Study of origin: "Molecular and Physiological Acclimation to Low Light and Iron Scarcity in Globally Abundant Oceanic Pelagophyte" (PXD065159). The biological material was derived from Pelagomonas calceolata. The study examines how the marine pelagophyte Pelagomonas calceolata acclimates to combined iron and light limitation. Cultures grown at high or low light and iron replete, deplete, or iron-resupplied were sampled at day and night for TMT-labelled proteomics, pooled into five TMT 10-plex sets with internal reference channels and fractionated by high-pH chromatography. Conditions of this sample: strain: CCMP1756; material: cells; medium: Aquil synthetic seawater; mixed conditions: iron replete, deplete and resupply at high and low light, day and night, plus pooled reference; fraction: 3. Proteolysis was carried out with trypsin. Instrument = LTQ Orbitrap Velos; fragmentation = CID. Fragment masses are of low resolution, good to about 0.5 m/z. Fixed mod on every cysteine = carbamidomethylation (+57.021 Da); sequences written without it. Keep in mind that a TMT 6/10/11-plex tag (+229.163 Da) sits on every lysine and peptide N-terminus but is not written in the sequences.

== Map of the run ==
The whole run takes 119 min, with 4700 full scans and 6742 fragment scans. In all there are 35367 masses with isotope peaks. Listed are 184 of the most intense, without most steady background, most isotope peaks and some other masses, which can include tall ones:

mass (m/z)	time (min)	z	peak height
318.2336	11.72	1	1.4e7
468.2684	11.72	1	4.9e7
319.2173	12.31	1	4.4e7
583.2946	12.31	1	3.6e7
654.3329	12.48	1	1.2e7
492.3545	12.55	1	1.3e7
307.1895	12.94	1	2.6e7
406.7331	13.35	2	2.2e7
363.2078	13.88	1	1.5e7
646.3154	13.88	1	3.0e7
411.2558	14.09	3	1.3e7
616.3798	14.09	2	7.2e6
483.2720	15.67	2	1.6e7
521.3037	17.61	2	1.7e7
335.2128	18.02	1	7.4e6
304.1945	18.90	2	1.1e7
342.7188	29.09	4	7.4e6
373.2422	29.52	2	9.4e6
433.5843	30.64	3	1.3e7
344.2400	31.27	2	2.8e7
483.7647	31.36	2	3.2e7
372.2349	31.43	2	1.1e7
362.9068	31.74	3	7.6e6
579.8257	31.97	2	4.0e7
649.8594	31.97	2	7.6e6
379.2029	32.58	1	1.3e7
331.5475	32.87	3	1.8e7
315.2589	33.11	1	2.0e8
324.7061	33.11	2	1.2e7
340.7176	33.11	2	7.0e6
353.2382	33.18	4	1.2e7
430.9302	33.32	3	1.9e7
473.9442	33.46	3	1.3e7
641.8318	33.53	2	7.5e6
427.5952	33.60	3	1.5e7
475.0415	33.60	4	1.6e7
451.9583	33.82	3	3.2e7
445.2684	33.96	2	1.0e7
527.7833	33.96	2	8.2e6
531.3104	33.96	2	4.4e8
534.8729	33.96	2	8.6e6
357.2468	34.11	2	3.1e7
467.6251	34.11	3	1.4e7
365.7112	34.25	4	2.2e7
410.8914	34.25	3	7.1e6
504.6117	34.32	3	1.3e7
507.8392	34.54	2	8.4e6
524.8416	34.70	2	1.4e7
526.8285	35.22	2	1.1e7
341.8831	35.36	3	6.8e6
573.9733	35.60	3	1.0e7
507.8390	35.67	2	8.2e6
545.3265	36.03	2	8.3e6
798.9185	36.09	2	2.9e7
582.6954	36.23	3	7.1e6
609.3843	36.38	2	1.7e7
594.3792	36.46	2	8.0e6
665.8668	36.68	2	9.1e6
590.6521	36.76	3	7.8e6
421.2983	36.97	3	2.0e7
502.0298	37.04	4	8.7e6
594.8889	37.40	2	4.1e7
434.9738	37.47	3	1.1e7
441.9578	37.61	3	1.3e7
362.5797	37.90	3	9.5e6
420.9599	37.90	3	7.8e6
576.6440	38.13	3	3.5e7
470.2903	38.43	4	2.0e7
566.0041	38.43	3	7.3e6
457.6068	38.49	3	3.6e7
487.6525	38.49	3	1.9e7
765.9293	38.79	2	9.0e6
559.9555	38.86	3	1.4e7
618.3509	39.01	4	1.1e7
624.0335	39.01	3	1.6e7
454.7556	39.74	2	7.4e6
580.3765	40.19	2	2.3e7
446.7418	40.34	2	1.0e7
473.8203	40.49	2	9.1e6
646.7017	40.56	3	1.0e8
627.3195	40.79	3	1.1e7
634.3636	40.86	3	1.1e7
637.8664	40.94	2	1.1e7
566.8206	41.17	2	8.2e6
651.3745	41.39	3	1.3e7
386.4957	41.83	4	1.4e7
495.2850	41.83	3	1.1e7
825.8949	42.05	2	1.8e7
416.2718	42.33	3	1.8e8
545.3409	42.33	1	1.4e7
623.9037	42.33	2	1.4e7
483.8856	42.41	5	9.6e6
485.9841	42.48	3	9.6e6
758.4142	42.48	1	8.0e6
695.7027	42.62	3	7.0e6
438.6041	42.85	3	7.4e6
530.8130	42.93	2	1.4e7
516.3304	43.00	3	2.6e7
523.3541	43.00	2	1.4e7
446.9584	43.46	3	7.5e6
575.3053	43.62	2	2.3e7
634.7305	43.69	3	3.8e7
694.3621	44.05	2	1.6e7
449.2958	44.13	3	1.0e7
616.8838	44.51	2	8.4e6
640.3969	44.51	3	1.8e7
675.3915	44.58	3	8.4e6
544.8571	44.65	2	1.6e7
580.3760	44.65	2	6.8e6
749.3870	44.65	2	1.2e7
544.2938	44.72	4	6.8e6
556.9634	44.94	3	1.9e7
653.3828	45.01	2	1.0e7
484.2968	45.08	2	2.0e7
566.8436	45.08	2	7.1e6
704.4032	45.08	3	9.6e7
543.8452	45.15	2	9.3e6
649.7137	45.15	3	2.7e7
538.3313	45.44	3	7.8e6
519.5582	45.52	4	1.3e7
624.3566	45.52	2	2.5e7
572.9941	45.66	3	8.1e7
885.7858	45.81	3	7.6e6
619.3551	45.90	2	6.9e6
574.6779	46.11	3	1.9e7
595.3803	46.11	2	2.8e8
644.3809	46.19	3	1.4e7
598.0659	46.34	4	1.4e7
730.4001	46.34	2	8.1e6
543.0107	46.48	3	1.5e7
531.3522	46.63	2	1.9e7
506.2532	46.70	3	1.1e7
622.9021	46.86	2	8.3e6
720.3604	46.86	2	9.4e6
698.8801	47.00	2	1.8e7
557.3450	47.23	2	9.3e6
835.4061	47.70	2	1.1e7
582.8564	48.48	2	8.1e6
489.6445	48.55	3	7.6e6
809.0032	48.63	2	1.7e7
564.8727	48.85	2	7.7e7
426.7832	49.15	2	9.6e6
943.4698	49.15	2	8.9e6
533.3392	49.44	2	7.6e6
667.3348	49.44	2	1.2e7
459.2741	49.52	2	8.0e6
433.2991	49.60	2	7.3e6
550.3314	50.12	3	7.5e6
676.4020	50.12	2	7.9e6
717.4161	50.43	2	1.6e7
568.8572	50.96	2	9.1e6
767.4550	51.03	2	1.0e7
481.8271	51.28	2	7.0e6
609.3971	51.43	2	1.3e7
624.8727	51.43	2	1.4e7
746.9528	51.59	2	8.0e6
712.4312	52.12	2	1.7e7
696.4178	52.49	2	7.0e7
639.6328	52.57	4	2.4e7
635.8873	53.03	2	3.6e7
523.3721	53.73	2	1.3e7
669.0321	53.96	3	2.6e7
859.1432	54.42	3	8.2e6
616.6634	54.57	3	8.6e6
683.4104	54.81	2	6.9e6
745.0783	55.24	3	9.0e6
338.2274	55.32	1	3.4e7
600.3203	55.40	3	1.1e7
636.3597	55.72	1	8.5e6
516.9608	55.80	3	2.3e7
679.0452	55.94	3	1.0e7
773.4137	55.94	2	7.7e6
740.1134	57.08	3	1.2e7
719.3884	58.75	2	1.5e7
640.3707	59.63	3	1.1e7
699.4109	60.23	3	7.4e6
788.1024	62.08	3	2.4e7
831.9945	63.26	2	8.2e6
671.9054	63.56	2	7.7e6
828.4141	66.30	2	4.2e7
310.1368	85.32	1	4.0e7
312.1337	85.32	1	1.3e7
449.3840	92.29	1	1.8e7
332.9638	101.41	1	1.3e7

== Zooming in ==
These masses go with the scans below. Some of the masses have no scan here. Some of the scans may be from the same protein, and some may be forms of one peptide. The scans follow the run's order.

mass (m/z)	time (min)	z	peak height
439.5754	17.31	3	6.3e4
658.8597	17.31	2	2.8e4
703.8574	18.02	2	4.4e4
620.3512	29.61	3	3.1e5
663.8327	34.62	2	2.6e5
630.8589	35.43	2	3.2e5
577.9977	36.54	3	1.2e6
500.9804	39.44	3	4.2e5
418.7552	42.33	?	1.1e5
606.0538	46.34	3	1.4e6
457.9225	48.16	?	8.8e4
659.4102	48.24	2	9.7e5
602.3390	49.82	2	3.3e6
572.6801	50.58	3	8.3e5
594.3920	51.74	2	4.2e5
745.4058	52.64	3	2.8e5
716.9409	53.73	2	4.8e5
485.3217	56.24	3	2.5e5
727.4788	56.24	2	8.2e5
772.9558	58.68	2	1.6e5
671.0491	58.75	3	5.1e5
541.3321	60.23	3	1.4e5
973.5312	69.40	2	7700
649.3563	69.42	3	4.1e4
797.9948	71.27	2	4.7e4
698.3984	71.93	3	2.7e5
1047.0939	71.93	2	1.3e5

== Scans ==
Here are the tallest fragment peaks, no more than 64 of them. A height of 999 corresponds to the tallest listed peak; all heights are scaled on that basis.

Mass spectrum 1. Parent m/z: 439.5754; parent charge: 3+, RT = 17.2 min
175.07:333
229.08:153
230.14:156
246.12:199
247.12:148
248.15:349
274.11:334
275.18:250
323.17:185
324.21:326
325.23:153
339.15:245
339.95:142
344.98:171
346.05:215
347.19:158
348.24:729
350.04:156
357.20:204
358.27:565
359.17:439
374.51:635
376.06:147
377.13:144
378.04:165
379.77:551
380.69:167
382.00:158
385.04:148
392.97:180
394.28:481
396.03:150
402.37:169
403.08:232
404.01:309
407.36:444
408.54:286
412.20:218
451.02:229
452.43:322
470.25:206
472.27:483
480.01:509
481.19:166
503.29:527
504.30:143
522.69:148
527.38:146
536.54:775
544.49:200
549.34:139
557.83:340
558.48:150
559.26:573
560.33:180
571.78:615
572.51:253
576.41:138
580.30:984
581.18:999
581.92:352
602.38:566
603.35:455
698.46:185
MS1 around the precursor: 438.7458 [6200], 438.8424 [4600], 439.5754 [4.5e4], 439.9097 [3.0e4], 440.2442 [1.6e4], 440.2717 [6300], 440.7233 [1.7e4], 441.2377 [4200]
Peak labels:
175.07 y1
246.12 y2
503.29 y4
602.38 y5
379.77 y6²⁺
480.01 y8²⁺
559.26 b3
358.27 b4²⁺
472.27 b6²⁺
536.54 b7²⁺
571.78 b8²⁺
357.20 y3-NH3
412.20 b2-H2O
504.30 y4 iso1
560.33 b3 iso1
Sequence: EAERVEQAR, 0.95
From: J domain-containing protein (PECAL_1P33530, A0A8J2SHW6)

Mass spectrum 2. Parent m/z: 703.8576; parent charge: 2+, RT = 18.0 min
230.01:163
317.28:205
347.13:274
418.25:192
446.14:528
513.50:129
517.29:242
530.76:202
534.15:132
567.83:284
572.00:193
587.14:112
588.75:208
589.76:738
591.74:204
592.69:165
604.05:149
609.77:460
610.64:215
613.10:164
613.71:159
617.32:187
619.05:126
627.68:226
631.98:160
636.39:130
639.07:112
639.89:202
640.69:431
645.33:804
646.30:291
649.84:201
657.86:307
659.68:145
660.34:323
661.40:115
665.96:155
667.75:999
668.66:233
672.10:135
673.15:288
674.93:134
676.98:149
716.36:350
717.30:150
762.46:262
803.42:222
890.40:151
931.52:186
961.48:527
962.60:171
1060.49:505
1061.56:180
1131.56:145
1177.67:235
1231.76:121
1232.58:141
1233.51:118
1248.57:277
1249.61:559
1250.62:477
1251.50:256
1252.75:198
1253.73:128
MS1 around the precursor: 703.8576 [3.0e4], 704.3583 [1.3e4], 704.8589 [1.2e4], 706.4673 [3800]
Peak labels:
347.13 y3
762.46 y7
890.40 y8
961.48 y9
317.28 b1
446.14 b2
517.29 b3
645.33 b4
716.36 b5
803.42 b6
931.52 b7
1060.49 b8
1131.56 b9
1232.58 b10
418.25 a2
617.32 a4
646.30 b4 iso1
717.30 b5 iso1
962.60 y9 iso1
1061.56 b8 iso1
1233.51 b10 iso1
Sequence: SEAQASQEATR, 0.99
From: Uncharacterized protein (PECAL_5P19740, A0A8J2X3G0)

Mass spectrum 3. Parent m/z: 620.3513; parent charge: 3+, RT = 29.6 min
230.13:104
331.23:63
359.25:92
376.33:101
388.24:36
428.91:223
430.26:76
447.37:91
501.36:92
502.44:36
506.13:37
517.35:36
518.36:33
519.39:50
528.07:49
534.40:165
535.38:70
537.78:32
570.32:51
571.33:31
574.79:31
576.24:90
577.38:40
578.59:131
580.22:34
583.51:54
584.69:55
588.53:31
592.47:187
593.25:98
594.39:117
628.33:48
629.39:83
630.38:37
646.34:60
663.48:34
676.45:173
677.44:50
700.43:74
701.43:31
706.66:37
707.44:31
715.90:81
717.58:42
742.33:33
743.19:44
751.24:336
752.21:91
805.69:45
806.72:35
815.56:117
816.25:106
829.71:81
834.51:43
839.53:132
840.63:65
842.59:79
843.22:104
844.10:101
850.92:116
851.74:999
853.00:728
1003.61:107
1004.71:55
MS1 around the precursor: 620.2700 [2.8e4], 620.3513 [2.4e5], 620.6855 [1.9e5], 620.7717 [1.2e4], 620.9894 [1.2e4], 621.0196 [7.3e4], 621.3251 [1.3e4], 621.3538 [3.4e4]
Peak labels:
376.33 y1
447.37 y2
534.40 y3
676.45 y5
1003.61 y8
715.90 y12²⁺
751.24 y13²⁺
359.25 b1
430.26 b2
501.36 b3
629.39 b4
700.43 b5
428.91 b6²⁺
528.07 b8²⁺
592.47 b9²⁺
663.48 b11²⁺
517.35 y3-NH3
839.53 b6-NH3
331.23 a1
535.38 y3 iso1
630.38 b4 iso1
677.44 y5 iso1
701.43 b5 iso1
840.63 b6-NH3 iso1
1004.71 y8 iso1
Sequence: EAAQARPTEAASAK, 0.99
From: RNA polymerase II-associated protein 3 (PCAL00307_LOCUS17324, A0A7S4EBL6)

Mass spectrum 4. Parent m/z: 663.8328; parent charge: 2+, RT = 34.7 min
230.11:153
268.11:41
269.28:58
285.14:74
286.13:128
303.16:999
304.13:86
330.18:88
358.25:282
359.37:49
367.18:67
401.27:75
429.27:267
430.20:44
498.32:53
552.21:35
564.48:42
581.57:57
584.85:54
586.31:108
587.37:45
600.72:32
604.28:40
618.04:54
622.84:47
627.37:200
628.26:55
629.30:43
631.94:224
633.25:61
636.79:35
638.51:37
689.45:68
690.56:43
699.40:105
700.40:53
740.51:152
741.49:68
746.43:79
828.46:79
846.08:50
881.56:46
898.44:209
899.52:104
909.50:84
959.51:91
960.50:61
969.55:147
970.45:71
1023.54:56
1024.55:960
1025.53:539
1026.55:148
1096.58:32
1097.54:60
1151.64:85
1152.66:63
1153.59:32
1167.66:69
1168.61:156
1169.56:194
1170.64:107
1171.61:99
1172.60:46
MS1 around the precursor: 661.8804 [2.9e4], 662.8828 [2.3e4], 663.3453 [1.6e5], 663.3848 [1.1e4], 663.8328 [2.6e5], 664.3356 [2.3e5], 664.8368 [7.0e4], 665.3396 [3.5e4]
Peak labels:
303.16 y2
898.44 y7
969.55 y8
358.25 b1
429.27 b2
689.45 b4
746.43 b5
909.50 b6
1024.55 b7
285.14 y2-H2O
286.13 y2-NH3
330.18 a1
498.32 a3
359.37 b1 iso1
430.20 b2 iso1
899.52 y7 iso1
970.45 y8 iso1
1025.53 b7 iso1
Sequence: QAPYGYDQR, 0.99
From: Gfo/Idh/MocA-like oxidoreductase N-terminal domain-containing protein (PECAL_4P16370, A0A8J2SP02)

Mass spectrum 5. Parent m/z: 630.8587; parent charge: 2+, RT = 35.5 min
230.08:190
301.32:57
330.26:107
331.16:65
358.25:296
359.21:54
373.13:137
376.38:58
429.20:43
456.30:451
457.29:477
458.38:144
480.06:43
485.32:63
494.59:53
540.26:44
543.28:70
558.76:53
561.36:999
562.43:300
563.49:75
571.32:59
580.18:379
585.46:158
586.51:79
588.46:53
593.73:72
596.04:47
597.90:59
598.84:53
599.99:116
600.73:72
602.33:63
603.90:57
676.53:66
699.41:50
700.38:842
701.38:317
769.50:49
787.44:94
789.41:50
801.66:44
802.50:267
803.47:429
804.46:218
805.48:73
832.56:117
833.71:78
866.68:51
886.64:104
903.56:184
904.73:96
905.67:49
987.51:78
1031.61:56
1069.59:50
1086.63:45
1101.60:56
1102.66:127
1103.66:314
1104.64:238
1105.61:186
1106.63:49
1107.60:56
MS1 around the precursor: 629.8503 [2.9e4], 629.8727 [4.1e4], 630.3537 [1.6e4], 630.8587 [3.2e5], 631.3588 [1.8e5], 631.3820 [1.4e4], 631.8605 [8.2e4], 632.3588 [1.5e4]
Peak labels:
561.36 y5
676.53 y6
804.46 y7
903.56 y8
358.25 b1
457.29 b2
585.46 b3
700.38 b4
787.44 b5
886.64 b6
987.51 b7
1086.63 b8
543.28 y5-H2O
769.50 b5-H2O
1069.59 b8-NH3
330.26 a1
359.21 b1 iso1
458.38 b2 iso1
562.43 y5 iso1
586.51 b3 iso1
701.38 b4 iso1
805.48 y7 iso1
904.73 y8 iso1
Sequence: QVQDSVTVR, 0.99
From: C2 domain-containing protein (PCAL00307_LOCUS4860, A0A7S4E4D0)

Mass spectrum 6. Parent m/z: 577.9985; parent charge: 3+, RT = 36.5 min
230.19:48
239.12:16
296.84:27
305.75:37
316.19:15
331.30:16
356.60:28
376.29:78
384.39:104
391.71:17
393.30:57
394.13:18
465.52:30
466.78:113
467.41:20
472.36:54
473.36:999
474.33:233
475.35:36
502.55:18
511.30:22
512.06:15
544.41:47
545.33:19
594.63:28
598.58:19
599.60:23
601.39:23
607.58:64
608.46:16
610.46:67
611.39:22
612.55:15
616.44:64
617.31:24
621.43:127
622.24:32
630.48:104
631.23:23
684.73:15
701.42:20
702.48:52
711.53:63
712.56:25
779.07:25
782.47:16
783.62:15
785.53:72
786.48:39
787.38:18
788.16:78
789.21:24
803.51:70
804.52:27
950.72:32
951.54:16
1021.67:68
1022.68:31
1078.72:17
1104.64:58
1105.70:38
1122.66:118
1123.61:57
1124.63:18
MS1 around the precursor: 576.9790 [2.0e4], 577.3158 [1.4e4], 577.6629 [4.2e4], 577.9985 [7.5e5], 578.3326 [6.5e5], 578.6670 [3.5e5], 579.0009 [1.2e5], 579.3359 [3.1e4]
Peak labels:
376.29 y1
610.46 y3
305.75 y3²⁺
711.53 y4
465.52 y6²⁺
331.30 b1
544.41 b4
601.39 b5
702.48 b6
803.51 b7
950.72 b8
1021.67 b9
511.30 b9²⁺
1122.66 b10
384.39 b2-H2O
785.53 b7-H2O
393.30 b7-H2O²⁺
466.78 b8-H2O²⁺
1104.64 b10-H2O
473.36 y2 or b3
621.43 b11-H2O²⁺ or y10-H2O²⁺
630.48 y10²⁺ or b11²⁺
545.33 b4 iso1
611.39 y3 iso1
712.56 y4 iso1
786.48 b7-H2O iso1
804.52 b7 iso1
951.54 b8 iso1
1022.68 b9 iso1
1105.70 b10-H2O iso1
1123.61 b10 iso1
Sequence: TAAAGTTFATHPK, 0.99
From: Coatomer subunit delta (PCAL00307_LOCUS6893, A0A7S3ZRB7)

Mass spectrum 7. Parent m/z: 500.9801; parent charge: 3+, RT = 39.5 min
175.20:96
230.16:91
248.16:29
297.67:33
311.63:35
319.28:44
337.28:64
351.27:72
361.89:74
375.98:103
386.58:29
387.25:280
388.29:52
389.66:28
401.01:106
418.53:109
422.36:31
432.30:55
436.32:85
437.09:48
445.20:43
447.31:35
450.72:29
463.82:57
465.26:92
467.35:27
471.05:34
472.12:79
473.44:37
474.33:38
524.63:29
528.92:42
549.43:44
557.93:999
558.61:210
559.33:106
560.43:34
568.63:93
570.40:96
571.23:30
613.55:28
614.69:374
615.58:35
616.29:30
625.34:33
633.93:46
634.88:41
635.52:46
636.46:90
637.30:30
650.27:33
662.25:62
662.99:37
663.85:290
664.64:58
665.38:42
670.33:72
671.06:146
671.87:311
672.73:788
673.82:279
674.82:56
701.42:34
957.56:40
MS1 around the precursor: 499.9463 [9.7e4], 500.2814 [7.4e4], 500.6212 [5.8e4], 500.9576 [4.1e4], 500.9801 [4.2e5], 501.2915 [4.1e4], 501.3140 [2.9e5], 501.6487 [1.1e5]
Peak labels:
175.20 y1
387.25 y3
436.32 b4²⁺
557.93 b6²⁺
614.69 b7²⁺
663.85 b8²⁺
570.40 y8-H2O²⁺
401.01 y7²⁺ or b3²⁺
388.29 y3 iso1
Sequence: NKVAQDLVR, 0.95
From: Centrosomal protein CEP104 N-terminal domain-containing protein (PECAL_6P09340, A0A8J2SXI5)

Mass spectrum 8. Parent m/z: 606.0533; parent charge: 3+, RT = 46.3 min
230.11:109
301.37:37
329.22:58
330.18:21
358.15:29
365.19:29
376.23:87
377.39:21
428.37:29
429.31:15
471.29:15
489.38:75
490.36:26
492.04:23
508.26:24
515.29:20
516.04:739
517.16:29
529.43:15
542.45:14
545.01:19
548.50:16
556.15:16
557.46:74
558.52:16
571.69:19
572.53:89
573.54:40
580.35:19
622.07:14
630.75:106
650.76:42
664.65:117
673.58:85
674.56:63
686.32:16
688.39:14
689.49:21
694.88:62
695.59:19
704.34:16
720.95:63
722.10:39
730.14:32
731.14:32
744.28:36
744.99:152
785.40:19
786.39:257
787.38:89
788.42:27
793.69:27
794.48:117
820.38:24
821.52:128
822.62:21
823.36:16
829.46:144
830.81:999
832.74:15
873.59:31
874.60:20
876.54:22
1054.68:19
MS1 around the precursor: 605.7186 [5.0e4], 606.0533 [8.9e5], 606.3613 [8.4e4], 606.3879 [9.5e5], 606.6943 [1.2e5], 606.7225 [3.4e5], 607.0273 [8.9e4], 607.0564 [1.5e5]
Peak labels:
376.23 y1
489.38 y2
673.58 y4
516.04 y5²⁺
630.75 y7²⁺
694.88 y8²⁺
329.22 b1
428.37 b2
557.46 b3
786.39 b5
572.53 b6²⁺
664.65 b8²⁺
720.95 b9²⁺
377.39 y1 iso1
490.36 y2 iso1
558.52 b3 iso1
787.38 b5 iso1
Sequence: VVENDKAILK, 0.99
From: ABC transporter domain-containing protein (PECAL_5P08800, A0A8J2SX72)

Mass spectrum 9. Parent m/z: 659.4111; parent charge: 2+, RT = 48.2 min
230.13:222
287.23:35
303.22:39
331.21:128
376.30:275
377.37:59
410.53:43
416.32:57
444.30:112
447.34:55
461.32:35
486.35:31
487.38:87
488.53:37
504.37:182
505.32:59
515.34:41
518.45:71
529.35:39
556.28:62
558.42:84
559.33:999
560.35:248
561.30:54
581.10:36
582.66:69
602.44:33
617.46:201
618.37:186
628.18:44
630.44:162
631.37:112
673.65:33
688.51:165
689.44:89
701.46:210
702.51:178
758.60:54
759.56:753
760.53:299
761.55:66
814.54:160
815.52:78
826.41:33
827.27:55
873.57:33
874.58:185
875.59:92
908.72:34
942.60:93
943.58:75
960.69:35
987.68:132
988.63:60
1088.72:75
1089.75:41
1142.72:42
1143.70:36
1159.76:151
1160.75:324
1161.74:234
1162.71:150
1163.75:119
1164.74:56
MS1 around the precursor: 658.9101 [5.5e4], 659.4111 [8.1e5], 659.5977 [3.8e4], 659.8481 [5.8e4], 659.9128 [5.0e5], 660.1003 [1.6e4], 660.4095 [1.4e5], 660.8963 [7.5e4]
Peak labels:
376.30 y1
504.37 y2
617.46 y3
688.51 y4
759.56 y5
874.58 y6
987.68 y7
331.21 b1
444.30 b2
559.33 b3
630.44 b4
701.46 b5
814.54 b6
942.60 b7
486.35 y2-H2O
487.38 y2-NH3
303.22 a1
416.32 a2
602.44 a4
377.37 y1 iso1
488.53 y2-NH3 iso1
505.32 y2 iso1
560.35 b3 iso1
689.44 y4 iso1
760.53 y5 iso1
815.52 b6 iso1
875.59 y6 iso1
988.63 y7 iso1
Sequence: TLDAALQK, 0.99
From: asparagine--tRNA ligase (PECAL_2P32310, A0A8J2SLQ1)

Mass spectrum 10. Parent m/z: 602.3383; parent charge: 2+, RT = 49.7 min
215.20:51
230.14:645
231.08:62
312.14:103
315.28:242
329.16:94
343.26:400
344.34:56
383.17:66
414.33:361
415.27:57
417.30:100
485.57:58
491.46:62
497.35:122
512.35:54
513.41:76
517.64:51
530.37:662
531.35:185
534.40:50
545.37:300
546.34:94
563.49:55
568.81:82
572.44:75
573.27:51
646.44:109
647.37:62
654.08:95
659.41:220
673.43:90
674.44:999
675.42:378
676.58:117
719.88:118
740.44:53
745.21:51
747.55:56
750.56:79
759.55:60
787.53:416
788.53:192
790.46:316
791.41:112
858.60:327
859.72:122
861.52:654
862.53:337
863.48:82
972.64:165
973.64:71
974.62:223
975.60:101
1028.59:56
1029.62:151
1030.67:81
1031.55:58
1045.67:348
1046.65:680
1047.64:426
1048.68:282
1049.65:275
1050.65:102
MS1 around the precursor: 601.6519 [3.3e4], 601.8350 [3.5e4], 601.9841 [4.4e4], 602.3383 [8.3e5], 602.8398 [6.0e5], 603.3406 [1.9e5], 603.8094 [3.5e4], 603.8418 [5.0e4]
Peak labels:
417.30 y4
530.37 y5
659.41 y6
790.46 y7
861.52 y8
343.26 b1
414.33 b2
545.37 b3
674.44 b4
787.53 b5
858.60 b6
972.64 b7
1029.62 b8
215.20 y2-NH3
329.16 y3-NH3
512.35 y5-H2O
513.41 y5-NH3
315.28 a1
646.44 a4
759.55 a5
415.27 b2 iso1
531.35 y5 iso1
546.34 b3 iso1
675.42 b4 iso1
788.53 b5 iso1
791.41 y7 iso1
859.72 b6 iso1
862.53 y8 iso1
973.64 b7 iso1
1030.67 b8 iso1
Sequence: LAMEIANGR, 0.99
From: Uncharacterized protein (PCAL00307_LOCUS10641, A0A7S3ZVC8)

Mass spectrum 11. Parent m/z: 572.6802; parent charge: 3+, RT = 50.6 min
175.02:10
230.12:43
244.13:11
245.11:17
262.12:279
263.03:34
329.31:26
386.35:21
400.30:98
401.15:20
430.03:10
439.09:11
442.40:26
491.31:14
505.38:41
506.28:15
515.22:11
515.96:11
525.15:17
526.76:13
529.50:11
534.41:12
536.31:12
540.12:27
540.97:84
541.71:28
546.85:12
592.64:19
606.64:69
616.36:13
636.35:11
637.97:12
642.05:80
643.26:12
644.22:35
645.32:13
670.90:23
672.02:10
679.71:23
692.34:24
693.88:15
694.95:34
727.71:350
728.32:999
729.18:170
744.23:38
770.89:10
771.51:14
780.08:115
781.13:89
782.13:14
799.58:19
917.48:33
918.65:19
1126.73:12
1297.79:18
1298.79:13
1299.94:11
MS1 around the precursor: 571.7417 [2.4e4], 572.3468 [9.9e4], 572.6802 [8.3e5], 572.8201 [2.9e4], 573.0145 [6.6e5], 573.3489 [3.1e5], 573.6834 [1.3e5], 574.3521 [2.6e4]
Peak labels:
262.12 y2
636.35 y6
917.48 y9
329.31 b1
442.40 b2
400.30 b3²⁺
540.97 b6²⁺
606.64 b7²⁺
642.05 b8²⁺
728.32 b10²⁺
918.65 y9 iso1
Sequence: VLKPLAMAGDSR, 0.99
From: Sfi1 spindle body domain-containing protein (PECAL_3P13530, A0A8J2SQA0)

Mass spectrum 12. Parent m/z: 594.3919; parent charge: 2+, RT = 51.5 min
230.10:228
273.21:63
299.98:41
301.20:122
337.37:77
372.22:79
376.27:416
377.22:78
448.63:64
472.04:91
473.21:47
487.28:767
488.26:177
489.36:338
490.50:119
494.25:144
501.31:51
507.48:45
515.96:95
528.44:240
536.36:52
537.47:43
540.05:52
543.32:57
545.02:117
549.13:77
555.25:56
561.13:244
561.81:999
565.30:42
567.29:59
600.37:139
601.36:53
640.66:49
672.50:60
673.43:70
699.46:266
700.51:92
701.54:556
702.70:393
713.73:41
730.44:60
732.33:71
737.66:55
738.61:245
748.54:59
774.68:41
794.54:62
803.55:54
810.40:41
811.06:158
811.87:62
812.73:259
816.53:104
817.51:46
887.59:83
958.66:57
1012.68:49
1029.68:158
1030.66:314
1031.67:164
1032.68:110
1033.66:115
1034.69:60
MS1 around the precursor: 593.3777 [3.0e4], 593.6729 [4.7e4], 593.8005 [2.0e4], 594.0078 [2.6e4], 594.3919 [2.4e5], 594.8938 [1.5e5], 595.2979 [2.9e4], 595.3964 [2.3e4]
Peak labels:
376.27 y1
489.36 y2
701.54 y4
816.53 y5
887.59 y6
301.20 b1
372.22 b2
487.28 b3
600.37 b4
699.46 b5
794.54 b6-H2O
273.21 a1
377.22 y1 iso1
488.26 b3 iso1
490.50 y2 iso1
601.36 b4 iso1
700.51 b5 iso1
817.51 y5 iso1
Sequence: AADLVLK, 0.99
From: Uncharacterized protein (PECAL_2P27690, A0A8J2WXC6)

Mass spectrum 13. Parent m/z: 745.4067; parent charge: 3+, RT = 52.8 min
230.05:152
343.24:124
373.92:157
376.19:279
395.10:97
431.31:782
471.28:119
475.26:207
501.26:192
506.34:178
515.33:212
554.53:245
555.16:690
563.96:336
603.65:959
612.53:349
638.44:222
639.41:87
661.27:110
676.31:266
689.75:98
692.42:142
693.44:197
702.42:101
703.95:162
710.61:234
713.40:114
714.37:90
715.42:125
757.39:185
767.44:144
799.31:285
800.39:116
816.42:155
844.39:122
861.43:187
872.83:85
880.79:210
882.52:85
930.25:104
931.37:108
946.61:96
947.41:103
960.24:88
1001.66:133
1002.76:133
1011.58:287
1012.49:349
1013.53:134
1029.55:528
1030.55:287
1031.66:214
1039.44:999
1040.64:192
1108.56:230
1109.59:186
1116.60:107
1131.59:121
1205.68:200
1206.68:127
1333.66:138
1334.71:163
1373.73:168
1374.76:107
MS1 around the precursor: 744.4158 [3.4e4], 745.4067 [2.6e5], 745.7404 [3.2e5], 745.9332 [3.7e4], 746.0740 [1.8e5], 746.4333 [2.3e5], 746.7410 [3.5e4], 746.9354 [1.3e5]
Peak labels:
376.19 y1
638.44 y3
767.44 y4
1011.58 y6
555.16 y7²⁺
1205.68 y8
603.65 y8²⁺
1373.73 y10
946.61 y14²⁺
343.24 b1
373.92 b4²⁺
861.43 b5
431.31 b5²⁺
1029.55 b7
515.33 b7²⁺
563.96 b8²⁺
612.53 b9²⁺
880.79 b13²⁺
930.25 b14²⁺
844.39 b5-NH3
475.26 y2 or a2
506.34 y6²⁺ or b7-H2O²⁺
1108.56 y7 or b8-H2O
639.41 y3 iso1
1030.55 b7 iso1
1206.68 y8 iso1
1374.76 y10 iso1
Sequence: LCSRDPAPPPFEYVK, 0.99
From: Gfo/Idh/MocA-like oxidoreductase N-terminal domain-containing protein (PECAL_4P16370, A0A8J2SP02)

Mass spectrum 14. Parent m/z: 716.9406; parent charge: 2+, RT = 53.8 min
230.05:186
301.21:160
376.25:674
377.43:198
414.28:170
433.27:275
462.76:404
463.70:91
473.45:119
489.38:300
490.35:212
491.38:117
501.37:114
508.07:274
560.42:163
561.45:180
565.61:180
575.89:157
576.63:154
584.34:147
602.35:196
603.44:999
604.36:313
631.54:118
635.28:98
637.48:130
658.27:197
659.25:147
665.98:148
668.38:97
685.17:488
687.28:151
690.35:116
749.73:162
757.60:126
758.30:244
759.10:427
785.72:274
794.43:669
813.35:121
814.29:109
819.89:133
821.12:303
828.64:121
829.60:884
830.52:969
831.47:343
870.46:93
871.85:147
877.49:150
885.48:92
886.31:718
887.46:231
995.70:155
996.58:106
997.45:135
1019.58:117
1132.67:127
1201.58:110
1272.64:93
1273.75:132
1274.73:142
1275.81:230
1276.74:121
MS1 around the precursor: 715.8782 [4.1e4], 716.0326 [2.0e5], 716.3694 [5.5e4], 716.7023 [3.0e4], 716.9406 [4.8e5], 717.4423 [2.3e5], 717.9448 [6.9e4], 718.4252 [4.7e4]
Peak labels:
376.25 y1
433.27 y2
603.44 y4
831.47 y6
1019.58 y8
1132.67 y9
301.21 b1
414.28 b2
501.37 b3
602.35 b4
830.52 b6
584.34 b4-H2O
377.43 y1 iso1
604.36 y4 iso1
Sequence: ALSTIDGIGK, 0.99
From: ABC1 atypical kinase-like domain-containing protein (PCAL00307_LOCUS4023, A0A7S4E483)

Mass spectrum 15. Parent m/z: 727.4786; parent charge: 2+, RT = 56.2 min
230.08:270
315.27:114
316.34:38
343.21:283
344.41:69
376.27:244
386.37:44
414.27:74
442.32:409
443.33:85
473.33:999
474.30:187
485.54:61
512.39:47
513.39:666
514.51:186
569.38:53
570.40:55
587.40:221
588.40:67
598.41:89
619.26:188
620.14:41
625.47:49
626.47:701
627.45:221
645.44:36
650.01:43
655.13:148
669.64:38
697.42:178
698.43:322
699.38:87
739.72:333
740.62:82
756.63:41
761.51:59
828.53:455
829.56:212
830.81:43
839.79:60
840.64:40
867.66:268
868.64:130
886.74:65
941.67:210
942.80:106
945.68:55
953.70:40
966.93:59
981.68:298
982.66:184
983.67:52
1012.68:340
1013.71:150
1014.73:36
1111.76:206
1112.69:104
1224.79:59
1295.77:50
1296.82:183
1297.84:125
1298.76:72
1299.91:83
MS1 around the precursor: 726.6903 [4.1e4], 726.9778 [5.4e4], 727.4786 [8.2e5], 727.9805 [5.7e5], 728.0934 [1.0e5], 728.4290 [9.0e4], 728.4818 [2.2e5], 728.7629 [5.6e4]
Peak labels:
376.27 y1
473.33 y2
587.40 y3
828.53 y5
941.67 y6
1012.68 y7
1111.76 y8
343.21 b1
442.32 b2
513.39 b3
626.47 b4
739.72 b5
867.66 b6
981.68 b7
569.38 y3-H2O
570.40 y3-NH3
697.42 y4-H2O
698.43 y4-NH3
315.27 a1
414.27 a2
485.54 a3
953.70 a7
443.33 b2 iso1
474.30 y2 iso1
514.51 b3 iso1
588.40 y3 iso1
627.45 b4 iso1
699.38 y4-NH3 iso1
740.62 b5 iso1
829.56 y5 iso1
868.64 b6 iso1
942.80 y6 iso1
982.66 b7 iso1
1013.71 y7 iso1
1112.69 y8 iso1
Sequence: LVAIIQNPK, 0.99
From: 40S ribosomal protein S18 (PCAL00307_LOCUS14675, A0A7S4E9C7)

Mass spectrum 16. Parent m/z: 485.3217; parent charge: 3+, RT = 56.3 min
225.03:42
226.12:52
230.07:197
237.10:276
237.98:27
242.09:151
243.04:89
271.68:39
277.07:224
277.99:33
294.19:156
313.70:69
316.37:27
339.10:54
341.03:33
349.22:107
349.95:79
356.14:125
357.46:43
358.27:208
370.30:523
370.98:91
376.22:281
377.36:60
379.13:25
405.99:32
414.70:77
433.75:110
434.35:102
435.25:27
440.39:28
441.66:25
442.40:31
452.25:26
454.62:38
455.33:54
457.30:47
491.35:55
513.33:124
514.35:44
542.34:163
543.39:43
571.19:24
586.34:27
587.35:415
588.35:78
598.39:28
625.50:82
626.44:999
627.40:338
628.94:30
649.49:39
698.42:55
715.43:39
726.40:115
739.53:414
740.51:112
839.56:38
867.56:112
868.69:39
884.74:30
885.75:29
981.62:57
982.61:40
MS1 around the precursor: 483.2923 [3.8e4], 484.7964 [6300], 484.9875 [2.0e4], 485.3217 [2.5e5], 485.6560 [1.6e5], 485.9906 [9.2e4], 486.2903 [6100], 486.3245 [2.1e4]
Same neutral mass as scan 15, in a different charge state and at about the same time. The peaks in common include that scan's b2, b3, b4, b5, b6, b7, y1 and y3.
Peak labels:
376.22 y1
237.10 y2²⁺
587.35 y3
294.19 y3²⁺
715.43 y4
414.70 y5²⁺
442.40 b2
513.33 b3
626.44 b4
313.70 b4²⁺
739.53 b5
370.30 b5²⁺
867.56 b6
434.35 b6²⁺
981.62 b7
491.35 b7²⁺
455.33 y2-H2O
698.42 y4-NH3
358.27 y4²⁺ or y1-H2O
377.36 y1 iso1
514.35 b3 iso1
588.35 y3 iso1
627.40 b4 iso1
740.51 b5 iso1
868.69 b6 iso1
982.61 b7 iso1
Sequence: LVAIIQNPK, 0.99
From: 40S ribosomal protein S18 (PCAL00307_LOCUS14675, A0A7S4E9C7)

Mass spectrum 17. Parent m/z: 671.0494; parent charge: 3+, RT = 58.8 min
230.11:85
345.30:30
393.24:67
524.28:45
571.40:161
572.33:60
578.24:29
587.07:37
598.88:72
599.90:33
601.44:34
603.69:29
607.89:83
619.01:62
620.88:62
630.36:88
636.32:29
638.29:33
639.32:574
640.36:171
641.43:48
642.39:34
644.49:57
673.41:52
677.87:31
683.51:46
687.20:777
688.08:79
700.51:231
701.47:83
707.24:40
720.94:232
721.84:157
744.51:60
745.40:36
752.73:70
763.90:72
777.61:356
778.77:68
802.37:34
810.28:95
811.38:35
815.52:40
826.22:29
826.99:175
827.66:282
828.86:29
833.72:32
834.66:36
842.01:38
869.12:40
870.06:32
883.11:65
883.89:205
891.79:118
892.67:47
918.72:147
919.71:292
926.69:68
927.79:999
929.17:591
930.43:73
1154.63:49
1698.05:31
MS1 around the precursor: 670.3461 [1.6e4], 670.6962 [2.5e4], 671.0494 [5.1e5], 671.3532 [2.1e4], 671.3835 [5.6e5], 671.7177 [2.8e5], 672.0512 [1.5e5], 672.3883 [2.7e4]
Peak labels:
230.11 y4²⁺
571.40 y5
700.51 y6
815.52 y7
587.07 y8²⁺
630.36 y9²⁺
687.20 y10²⁺
744.51 y11²⁺
810.28 y12²⁺
393.24 b1
524.28 b2
639.32 b3
598.88 b6²⁺
720.94 b8²⁺
777.61 b9²⁺
826.99 b10²⁺
883.89 b11²⁺
683.51 y6-NH3
572.33 y5 iso1
640.36 b3 iso1
701.47 y6 iso1
Sequence: YMDLSKDELVLAR, 0.99
From: Uncharacterized protein (PECAL_1P14620, A0A8J2S5U7)

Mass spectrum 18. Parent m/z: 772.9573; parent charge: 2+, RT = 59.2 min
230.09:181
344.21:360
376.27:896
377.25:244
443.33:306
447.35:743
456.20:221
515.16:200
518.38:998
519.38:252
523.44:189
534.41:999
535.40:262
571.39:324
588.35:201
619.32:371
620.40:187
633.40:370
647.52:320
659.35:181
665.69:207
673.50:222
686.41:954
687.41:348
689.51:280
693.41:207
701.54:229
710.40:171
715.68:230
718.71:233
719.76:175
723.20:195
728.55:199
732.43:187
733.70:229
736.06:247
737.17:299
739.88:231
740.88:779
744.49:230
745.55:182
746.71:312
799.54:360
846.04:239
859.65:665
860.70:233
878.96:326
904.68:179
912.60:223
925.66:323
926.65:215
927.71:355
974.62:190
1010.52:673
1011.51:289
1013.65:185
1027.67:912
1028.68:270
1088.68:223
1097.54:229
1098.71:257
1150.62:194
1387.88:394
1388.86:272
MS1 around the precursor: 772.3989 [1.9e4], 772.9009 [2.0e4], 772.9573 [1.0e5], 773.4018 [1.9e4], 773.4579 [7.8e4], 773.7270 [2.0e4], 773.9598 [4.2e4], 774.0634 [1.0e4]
Peak labels:
376.27 y1
447.35 y2
518.38 y3
633.40 y4
859.65 y6
974.62 y7
344.21 b1
443.33 b2
571.39 b3
686.41 b4
799.54 b5
912.60 b6
1027.67 b7
1098.71 b8
377.25 y1 iso1
519.38 y3 iso1
687.41 b4 iso1
860.70 y6 iso1
1028.68 b7 iso1
Sequence: NVQDLIDAAK, 0.99
From: Bestrophin homolog (PECAL_2P13320, A0A8J2S9J5)

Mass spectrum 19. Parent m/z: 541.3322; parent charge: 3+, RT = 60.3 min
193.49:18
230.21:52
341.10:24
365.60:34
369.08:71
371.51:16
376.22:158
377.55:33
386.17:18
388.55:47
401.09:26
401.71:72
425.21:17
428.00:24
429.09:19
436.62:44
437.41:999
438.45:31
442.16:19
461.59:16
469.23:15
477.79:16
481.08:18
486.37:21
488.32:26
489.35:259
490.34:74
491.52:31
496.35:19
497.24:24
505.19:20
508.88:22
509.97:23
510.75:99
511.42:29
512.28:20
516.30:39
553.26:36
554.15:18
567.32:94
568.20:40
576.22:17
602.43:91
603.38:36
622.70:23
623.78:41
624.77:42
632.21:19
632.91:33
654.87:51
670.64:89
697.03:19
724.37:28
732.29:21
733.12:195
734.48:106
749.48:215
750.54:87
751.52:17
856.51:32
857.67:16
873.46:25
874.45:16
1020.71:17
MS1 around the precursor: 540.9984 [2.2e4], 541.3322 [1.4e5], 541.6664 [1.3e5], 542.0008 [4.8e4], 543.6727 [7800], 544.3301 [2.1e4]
Peak labels:
376.22 y1
489.35 y2
602.43 y3
749.48 y4
873.46 b6
437.41 b6²⁺
510.75 b7²⁺
567.32 b8²⁺
623.78 b9²⁺
516.30 b2-NH3
490.34 y2 iso1
603.38 y3 iso1
750.54 y4 iso1
874.45 b6 iso1
Sequence: RFPGADFLLK, 0.99
From: Uncharacterized protein (PECAL_2P27690, A0A8J2WXC6)

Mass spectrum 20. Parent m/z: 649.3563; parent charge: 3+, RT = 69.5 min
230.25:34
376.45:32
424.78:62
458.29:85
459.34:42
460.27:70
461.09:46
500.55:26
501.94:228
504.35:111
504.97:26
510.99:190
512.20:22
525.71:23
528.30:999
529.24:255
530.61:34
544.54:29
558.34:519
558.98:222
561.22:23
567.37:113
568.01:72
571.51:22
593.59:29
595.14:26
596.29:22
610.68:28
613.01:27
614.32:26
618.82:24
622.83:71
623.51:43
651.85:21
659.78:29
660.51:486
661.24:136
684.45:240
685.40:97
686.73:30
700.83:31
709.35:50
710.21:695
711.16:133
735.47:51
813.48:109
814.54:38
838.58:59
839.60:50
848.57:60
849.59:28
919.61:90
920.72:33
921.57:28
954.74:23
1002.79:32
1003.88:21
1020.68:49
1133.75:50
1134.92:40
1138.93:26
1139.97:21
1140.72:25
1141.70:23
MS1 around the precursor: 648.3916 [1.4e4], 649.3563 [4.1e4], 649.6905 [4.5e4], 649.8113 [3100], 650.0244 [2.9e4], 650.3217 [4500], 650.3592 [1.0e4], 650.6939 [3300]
Peak labels:
528.30 y4
684.45 y6
813.48 y7
735.47 b5
848.57 b6
919.61 b7
1020.68 b8
510.99 b8²⁺
1133.75 b9
567.37 b9²⁺
660.51 b11²⁺
710.21 b12²⁺
501.94 b8-H2O²⁺
558.34 b9-H2O²⁺
529.24 y4 iso1
685.40 y6 iso1
814.54 y7 iso1
849.59 b6 iso1
920.72 b7 iso1
1134.92 b9 iso1
Sequence: SFEAALATLEGVPQQR, 0.99
From: Uncharacterized protein (PECAL_5P17640, A0A8J2X1I5)

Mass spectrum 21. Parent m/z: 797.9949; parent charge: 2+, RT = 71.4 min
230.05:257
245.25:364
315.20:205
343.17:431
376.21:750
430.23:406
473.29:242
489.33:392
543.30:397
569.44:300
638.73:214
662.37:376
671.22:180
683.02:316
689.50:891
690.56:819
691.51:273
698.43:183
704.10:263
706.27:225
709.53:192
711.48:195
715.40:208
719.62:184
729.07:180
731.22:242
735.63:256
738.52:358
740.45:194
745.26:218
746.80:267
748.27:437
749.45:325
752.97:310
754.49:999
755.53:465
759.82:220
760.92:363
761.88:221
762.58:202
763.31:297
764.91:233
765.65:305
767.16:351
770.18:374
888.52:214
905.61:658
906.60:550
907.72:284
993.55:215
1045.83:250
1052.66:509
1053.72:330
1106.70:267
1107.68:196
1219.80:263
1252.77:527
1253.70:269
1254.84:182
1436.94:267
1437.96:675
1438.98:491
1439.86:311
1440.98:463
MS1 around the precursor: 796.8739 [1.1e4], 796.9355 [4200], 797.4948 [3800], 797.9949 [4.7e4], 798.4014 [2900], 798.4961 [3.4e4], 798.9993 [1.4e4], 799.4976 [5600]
Peak labels:
376.21 y1
489.33 y2
689.50 y4
905.61 y6
1052.66 y7
1252.77 y9
343.17 b1
430.23 b2
543.30 b3
993.55 b7
1106.70 b8
1219.80 b9
315.20 a1
888.52 b6-H2O or y6-NH3
1053.72 y7 iso1
1107.68 b8 iso1
1253.70 y9 iso1
Sequence: LSLFSESLLK, 0.99
From: C2 domain-containing protein (PCAL00307_LOCUS4860, A0A7S4E4D0)

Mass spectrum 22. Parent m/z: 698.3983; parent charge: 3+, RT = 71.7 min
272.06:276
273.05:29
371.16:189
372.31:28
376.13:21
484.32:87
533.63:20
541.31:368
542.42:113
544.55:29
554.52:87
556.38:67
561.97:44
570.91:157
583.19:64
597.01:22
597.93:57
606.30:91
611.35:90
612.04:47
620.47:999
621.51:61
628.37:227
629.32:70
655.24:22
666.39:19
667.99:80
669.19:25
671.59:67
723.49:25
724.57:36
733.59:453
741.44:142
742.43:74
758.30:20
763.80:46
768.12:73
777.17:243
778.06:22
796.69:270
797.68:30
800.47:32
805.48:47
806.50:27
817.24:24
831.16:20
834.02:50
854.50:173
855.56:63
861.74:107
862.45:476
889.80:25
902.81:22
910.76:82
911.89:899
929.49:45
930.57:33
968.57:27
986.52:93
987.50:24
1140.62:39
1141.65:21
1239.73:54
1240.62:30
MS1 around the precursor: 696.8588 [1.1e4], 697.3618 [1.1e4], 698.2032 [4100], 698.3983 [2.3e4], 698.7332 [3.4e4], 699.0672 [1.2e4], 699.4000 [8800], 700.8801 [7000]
Peak labels:
272.06 y2
371.16 y3
484.32 y4
541.31 y5
628.37 y6
741.44 y7
854.50 y8
554.52 y11²⁺
556.38 b3
800.47 b5
929.49 b6
986.52 b7
1140.62 b9
570.91 b9²⁺
1239.73 b10
620.47 b10²⁺
733.59 b12²⁺
777.17 b13²⁺
805.48 b14²⁺
862.45 b15²⁺
911.89 b16²⁺
723.49 y7-H2O
667.99 b11-H2O²⁺
796.69 b14-H2O²⁺
611.35 y6-NH3 or b10-H2O²⁺
372.31 y3 iso1
542.42 y5 iso1
629.32 y6 iso1
742.43 y7 iso1
855.56 y8 iso1
930.57 b6 iso1
987.50 b7 iso1
1141.65 b9 iso1
1240.62 b10 iso1
Sequence: NLVDEEGPGVLLSGLVPR, 0.99
From: ADP,ATP carrier protein (PECAL_5P21690, A0A8J2SW78)

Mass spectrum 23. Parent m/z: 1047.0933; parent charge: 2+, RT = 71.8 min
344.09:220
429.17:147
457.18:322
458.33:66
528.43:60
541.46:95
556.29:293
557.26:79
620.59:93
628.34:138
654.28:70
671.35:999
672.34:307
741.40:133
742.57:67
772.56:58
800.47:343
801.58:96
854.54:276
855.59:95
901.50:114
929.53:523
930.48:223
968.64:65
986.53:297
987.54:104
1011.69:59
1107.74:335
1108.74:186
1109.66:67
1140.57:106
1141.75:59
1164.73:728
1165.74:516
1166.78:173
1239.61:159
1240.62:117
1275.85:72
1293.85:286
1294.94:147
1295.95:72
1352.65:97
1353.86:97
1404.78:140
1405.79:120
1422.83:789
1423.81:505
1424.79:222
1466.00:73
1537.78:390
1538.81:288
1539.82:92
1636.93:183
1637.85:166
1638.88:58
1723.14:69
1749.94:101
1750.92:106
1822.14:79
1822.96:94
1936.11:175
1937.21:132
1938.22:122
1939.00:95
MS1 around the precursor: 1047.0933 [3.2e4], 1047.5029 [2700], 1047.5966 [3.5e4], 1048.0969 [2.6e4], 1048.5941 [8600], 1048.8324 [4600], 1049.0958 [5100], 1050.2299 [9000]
The same neutral mass as scan 22, at another charge and at about the same time. Shared peaks include scan 22's b6, b7, b9, b10, y5, y6, y7 and y8.
Peak labels:
541.46 y5
628.34 y6
741.40 y7
854.54 y8
1107.74 y11
1164.73 y12
1293.85 y13
1422.83 y14
1537.78 y15
1636.93 y16
1749.94 y17
344.09 b1
457.18 b2
556.29 b3
671.35 b4
800.47 b5
929.53 b6
986.53 b7
1140.57 b9
1239.61 b10
1352.65 b11
1466.00 b12
1723.14 b15
1822.14 b16
1275.85 y13-H2O
1404.78 y14-H2O
654.28 b4-NH3
968.64 b7-H2O
528.43 a3
772.56 a5
901.50 a6
458.33 b2 iso1
557.26 b3 iso1
672.34 b4 iso1
742.57 y7 iso1
801.58 b5 iso1
855.59 y8 iso1
930.48 b6 iso1
987.54 b7 iso1
1108.74 y11 iso1
1141.75 b9 iso1
1165.74 y12 iso1
1240.62 b10 iso1
1294.94 y13 iso1
1423.81 y14 iso1
1538.81 y15 iso1
1637.85 y16 iso1
1750.92 y17 iso1
1822.96 b16 iso1
Sequence: NLVDEEGPGVLLSGLVPR, 0.99
From: ADP,ATP carrier protein (PECAL_5P21690, A0A8J2SW78)

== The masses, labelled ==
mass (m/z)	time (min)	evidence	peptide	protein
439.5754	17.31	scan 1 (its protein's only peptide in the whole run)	EAERVEQAR	J domain-containing protein (A0A8J2SHW6) (rests on one peptide)
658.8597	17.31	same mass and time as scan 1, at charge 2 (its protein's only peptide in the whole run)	EAERVEQAR	J domain-containing protein (A0A8J2SHW6) (rests on one peptide)
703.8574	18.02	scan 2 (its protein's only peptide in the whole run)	SEAQASQEATR	Uncharacterized protein (A0A8J2X3G0) (rests on one peptide)
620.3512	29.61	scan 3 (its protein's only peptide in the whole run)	EAAQARPTEAASAK	RNA polymerase II-associated protein 3 (A0A7S4EBL6) (rests on one peptide)
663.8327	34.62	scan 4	QAPYGYDQR	Gfo/Idh/MocA-like oxidoreductase N-terminal domain-containing protein (A0A8J2SP02)
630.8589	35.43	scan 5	QVQDSVTVR	C2 domain-containing protein (A0A7S4E4D0)
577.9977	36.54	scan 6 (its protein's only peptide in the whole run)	TAAAGTTFATHPK	Coatomer subunit delta (A0A7S3ZRB7) (rests on one peptide)
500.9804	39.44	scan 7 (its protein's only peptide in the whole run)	NKVAQDLVR	Centrosomal protein CEP104 N-terminal domain-containing protein (A0A8J2SXI5) (rests on one peptide)
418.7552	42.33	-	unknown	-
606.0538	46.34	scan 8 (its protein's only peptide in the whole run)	VVENDKAILK	ABC transporter domain-containing protein (A0A8J2SX72) (rests on one peptide)
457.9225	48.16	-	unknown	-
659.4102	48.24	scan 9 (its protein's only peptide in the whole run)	TLDAALQK	asparagine--tRNA ligase (A0A8J2SLQ1) (rests on one peptide)
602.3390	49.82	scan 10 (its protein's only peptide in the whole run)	LAMEIANGR	Uncharacterized protein (A0A7S3ZVC8) (rests on one peptide)
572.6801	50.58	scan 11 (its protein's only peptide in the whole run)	VLKPLAMAGDSR	Sfi1 spindle body domain-containing protein (A0A8J2SQA0) (rests on one peptide)
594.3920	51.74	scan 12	AADLVLK	Uncharacterized protein (A0A8J2WXC6)
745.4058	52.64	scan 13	LCSRDPAPPPFEYVK	Gfo/Idh/MocA-like oxidoreductase N-terminal domain-containing protein (A0A8J2SP02)
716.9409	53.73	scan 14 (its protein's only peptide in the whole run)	ALSTIDGIGK	ABC1 atypical kinase-like domain-containing protein (A0A7S4E483) (rests on one peptide)
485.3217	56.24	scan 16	LVAIIQNPK	40S ribosomal protein S18 (A0A7S4E9C7)
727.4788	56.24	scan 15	LVAIIQNPK	40S ribosomal protein S18 (A0A7S4E9C7)
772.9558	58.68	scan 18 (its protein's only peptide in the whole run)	NVQDLIDAAK	Bestrophin homolog (A0A8J2S9J5) (rests on one peptide)
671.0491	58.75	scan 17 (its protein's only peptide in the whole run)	YMDLSKDELVLAR	Uncharacterized protein (A0A8J2S5U7) (rests on one peptide)
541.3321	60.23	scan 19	RFPGADFLLK	Uncharacterized protein (A0A8J2WXC6)
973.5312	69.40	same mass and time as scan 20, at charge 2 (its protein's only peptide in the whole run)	SFEAALATLEGVPQQR	Uncharacterized protein (A0A8J2X1I5) (rests on one peptide)
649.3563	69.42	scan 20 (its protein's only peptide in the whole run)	SFEAALATLEGVPQQR	Uncharacterized protein (A0A8J2X1I5) (rests on one peptide)
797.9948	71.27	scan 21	LSLFSESLLK	C2 domain-containing protein (A0A7S4E4D0)
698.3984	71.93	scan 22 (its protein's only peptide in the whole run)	NLVDEEGPGVLLSGLVPR	ADP,ATP carrier protein (A0A8J2SW78) (rests on one peptide)
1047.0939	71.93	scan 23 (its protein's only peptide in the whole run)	NLVDEEGPGVLLSGLVPR	ADP,ATP carrier protein (A0A8J2SW78) (rests on one peptide)

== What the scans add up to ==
- Scans 4 and 13: 2 peptides of Gfo/Idh/MocA-like oxidoreductase N-terminal domain-containing protein (PECAL_4P16370, A0A8J2SP02). These scans cover residues 187-201 and 272-280 of its 427 residues.
- Scans 5 and 21: 2 peptides of C2 domain-containing protein (PCAL00307_LOCUS4860, A0A7S4E4D0). These scans cover residues 755-763 and 912-921 of its 1435 residues.
- Scans 12 and 19: 2 peptides of Uncharacterized protein (PECAL_2P27690, A0A8J2WXC6). These scans cover residues 38-44 and 882-891 of its 891 residues.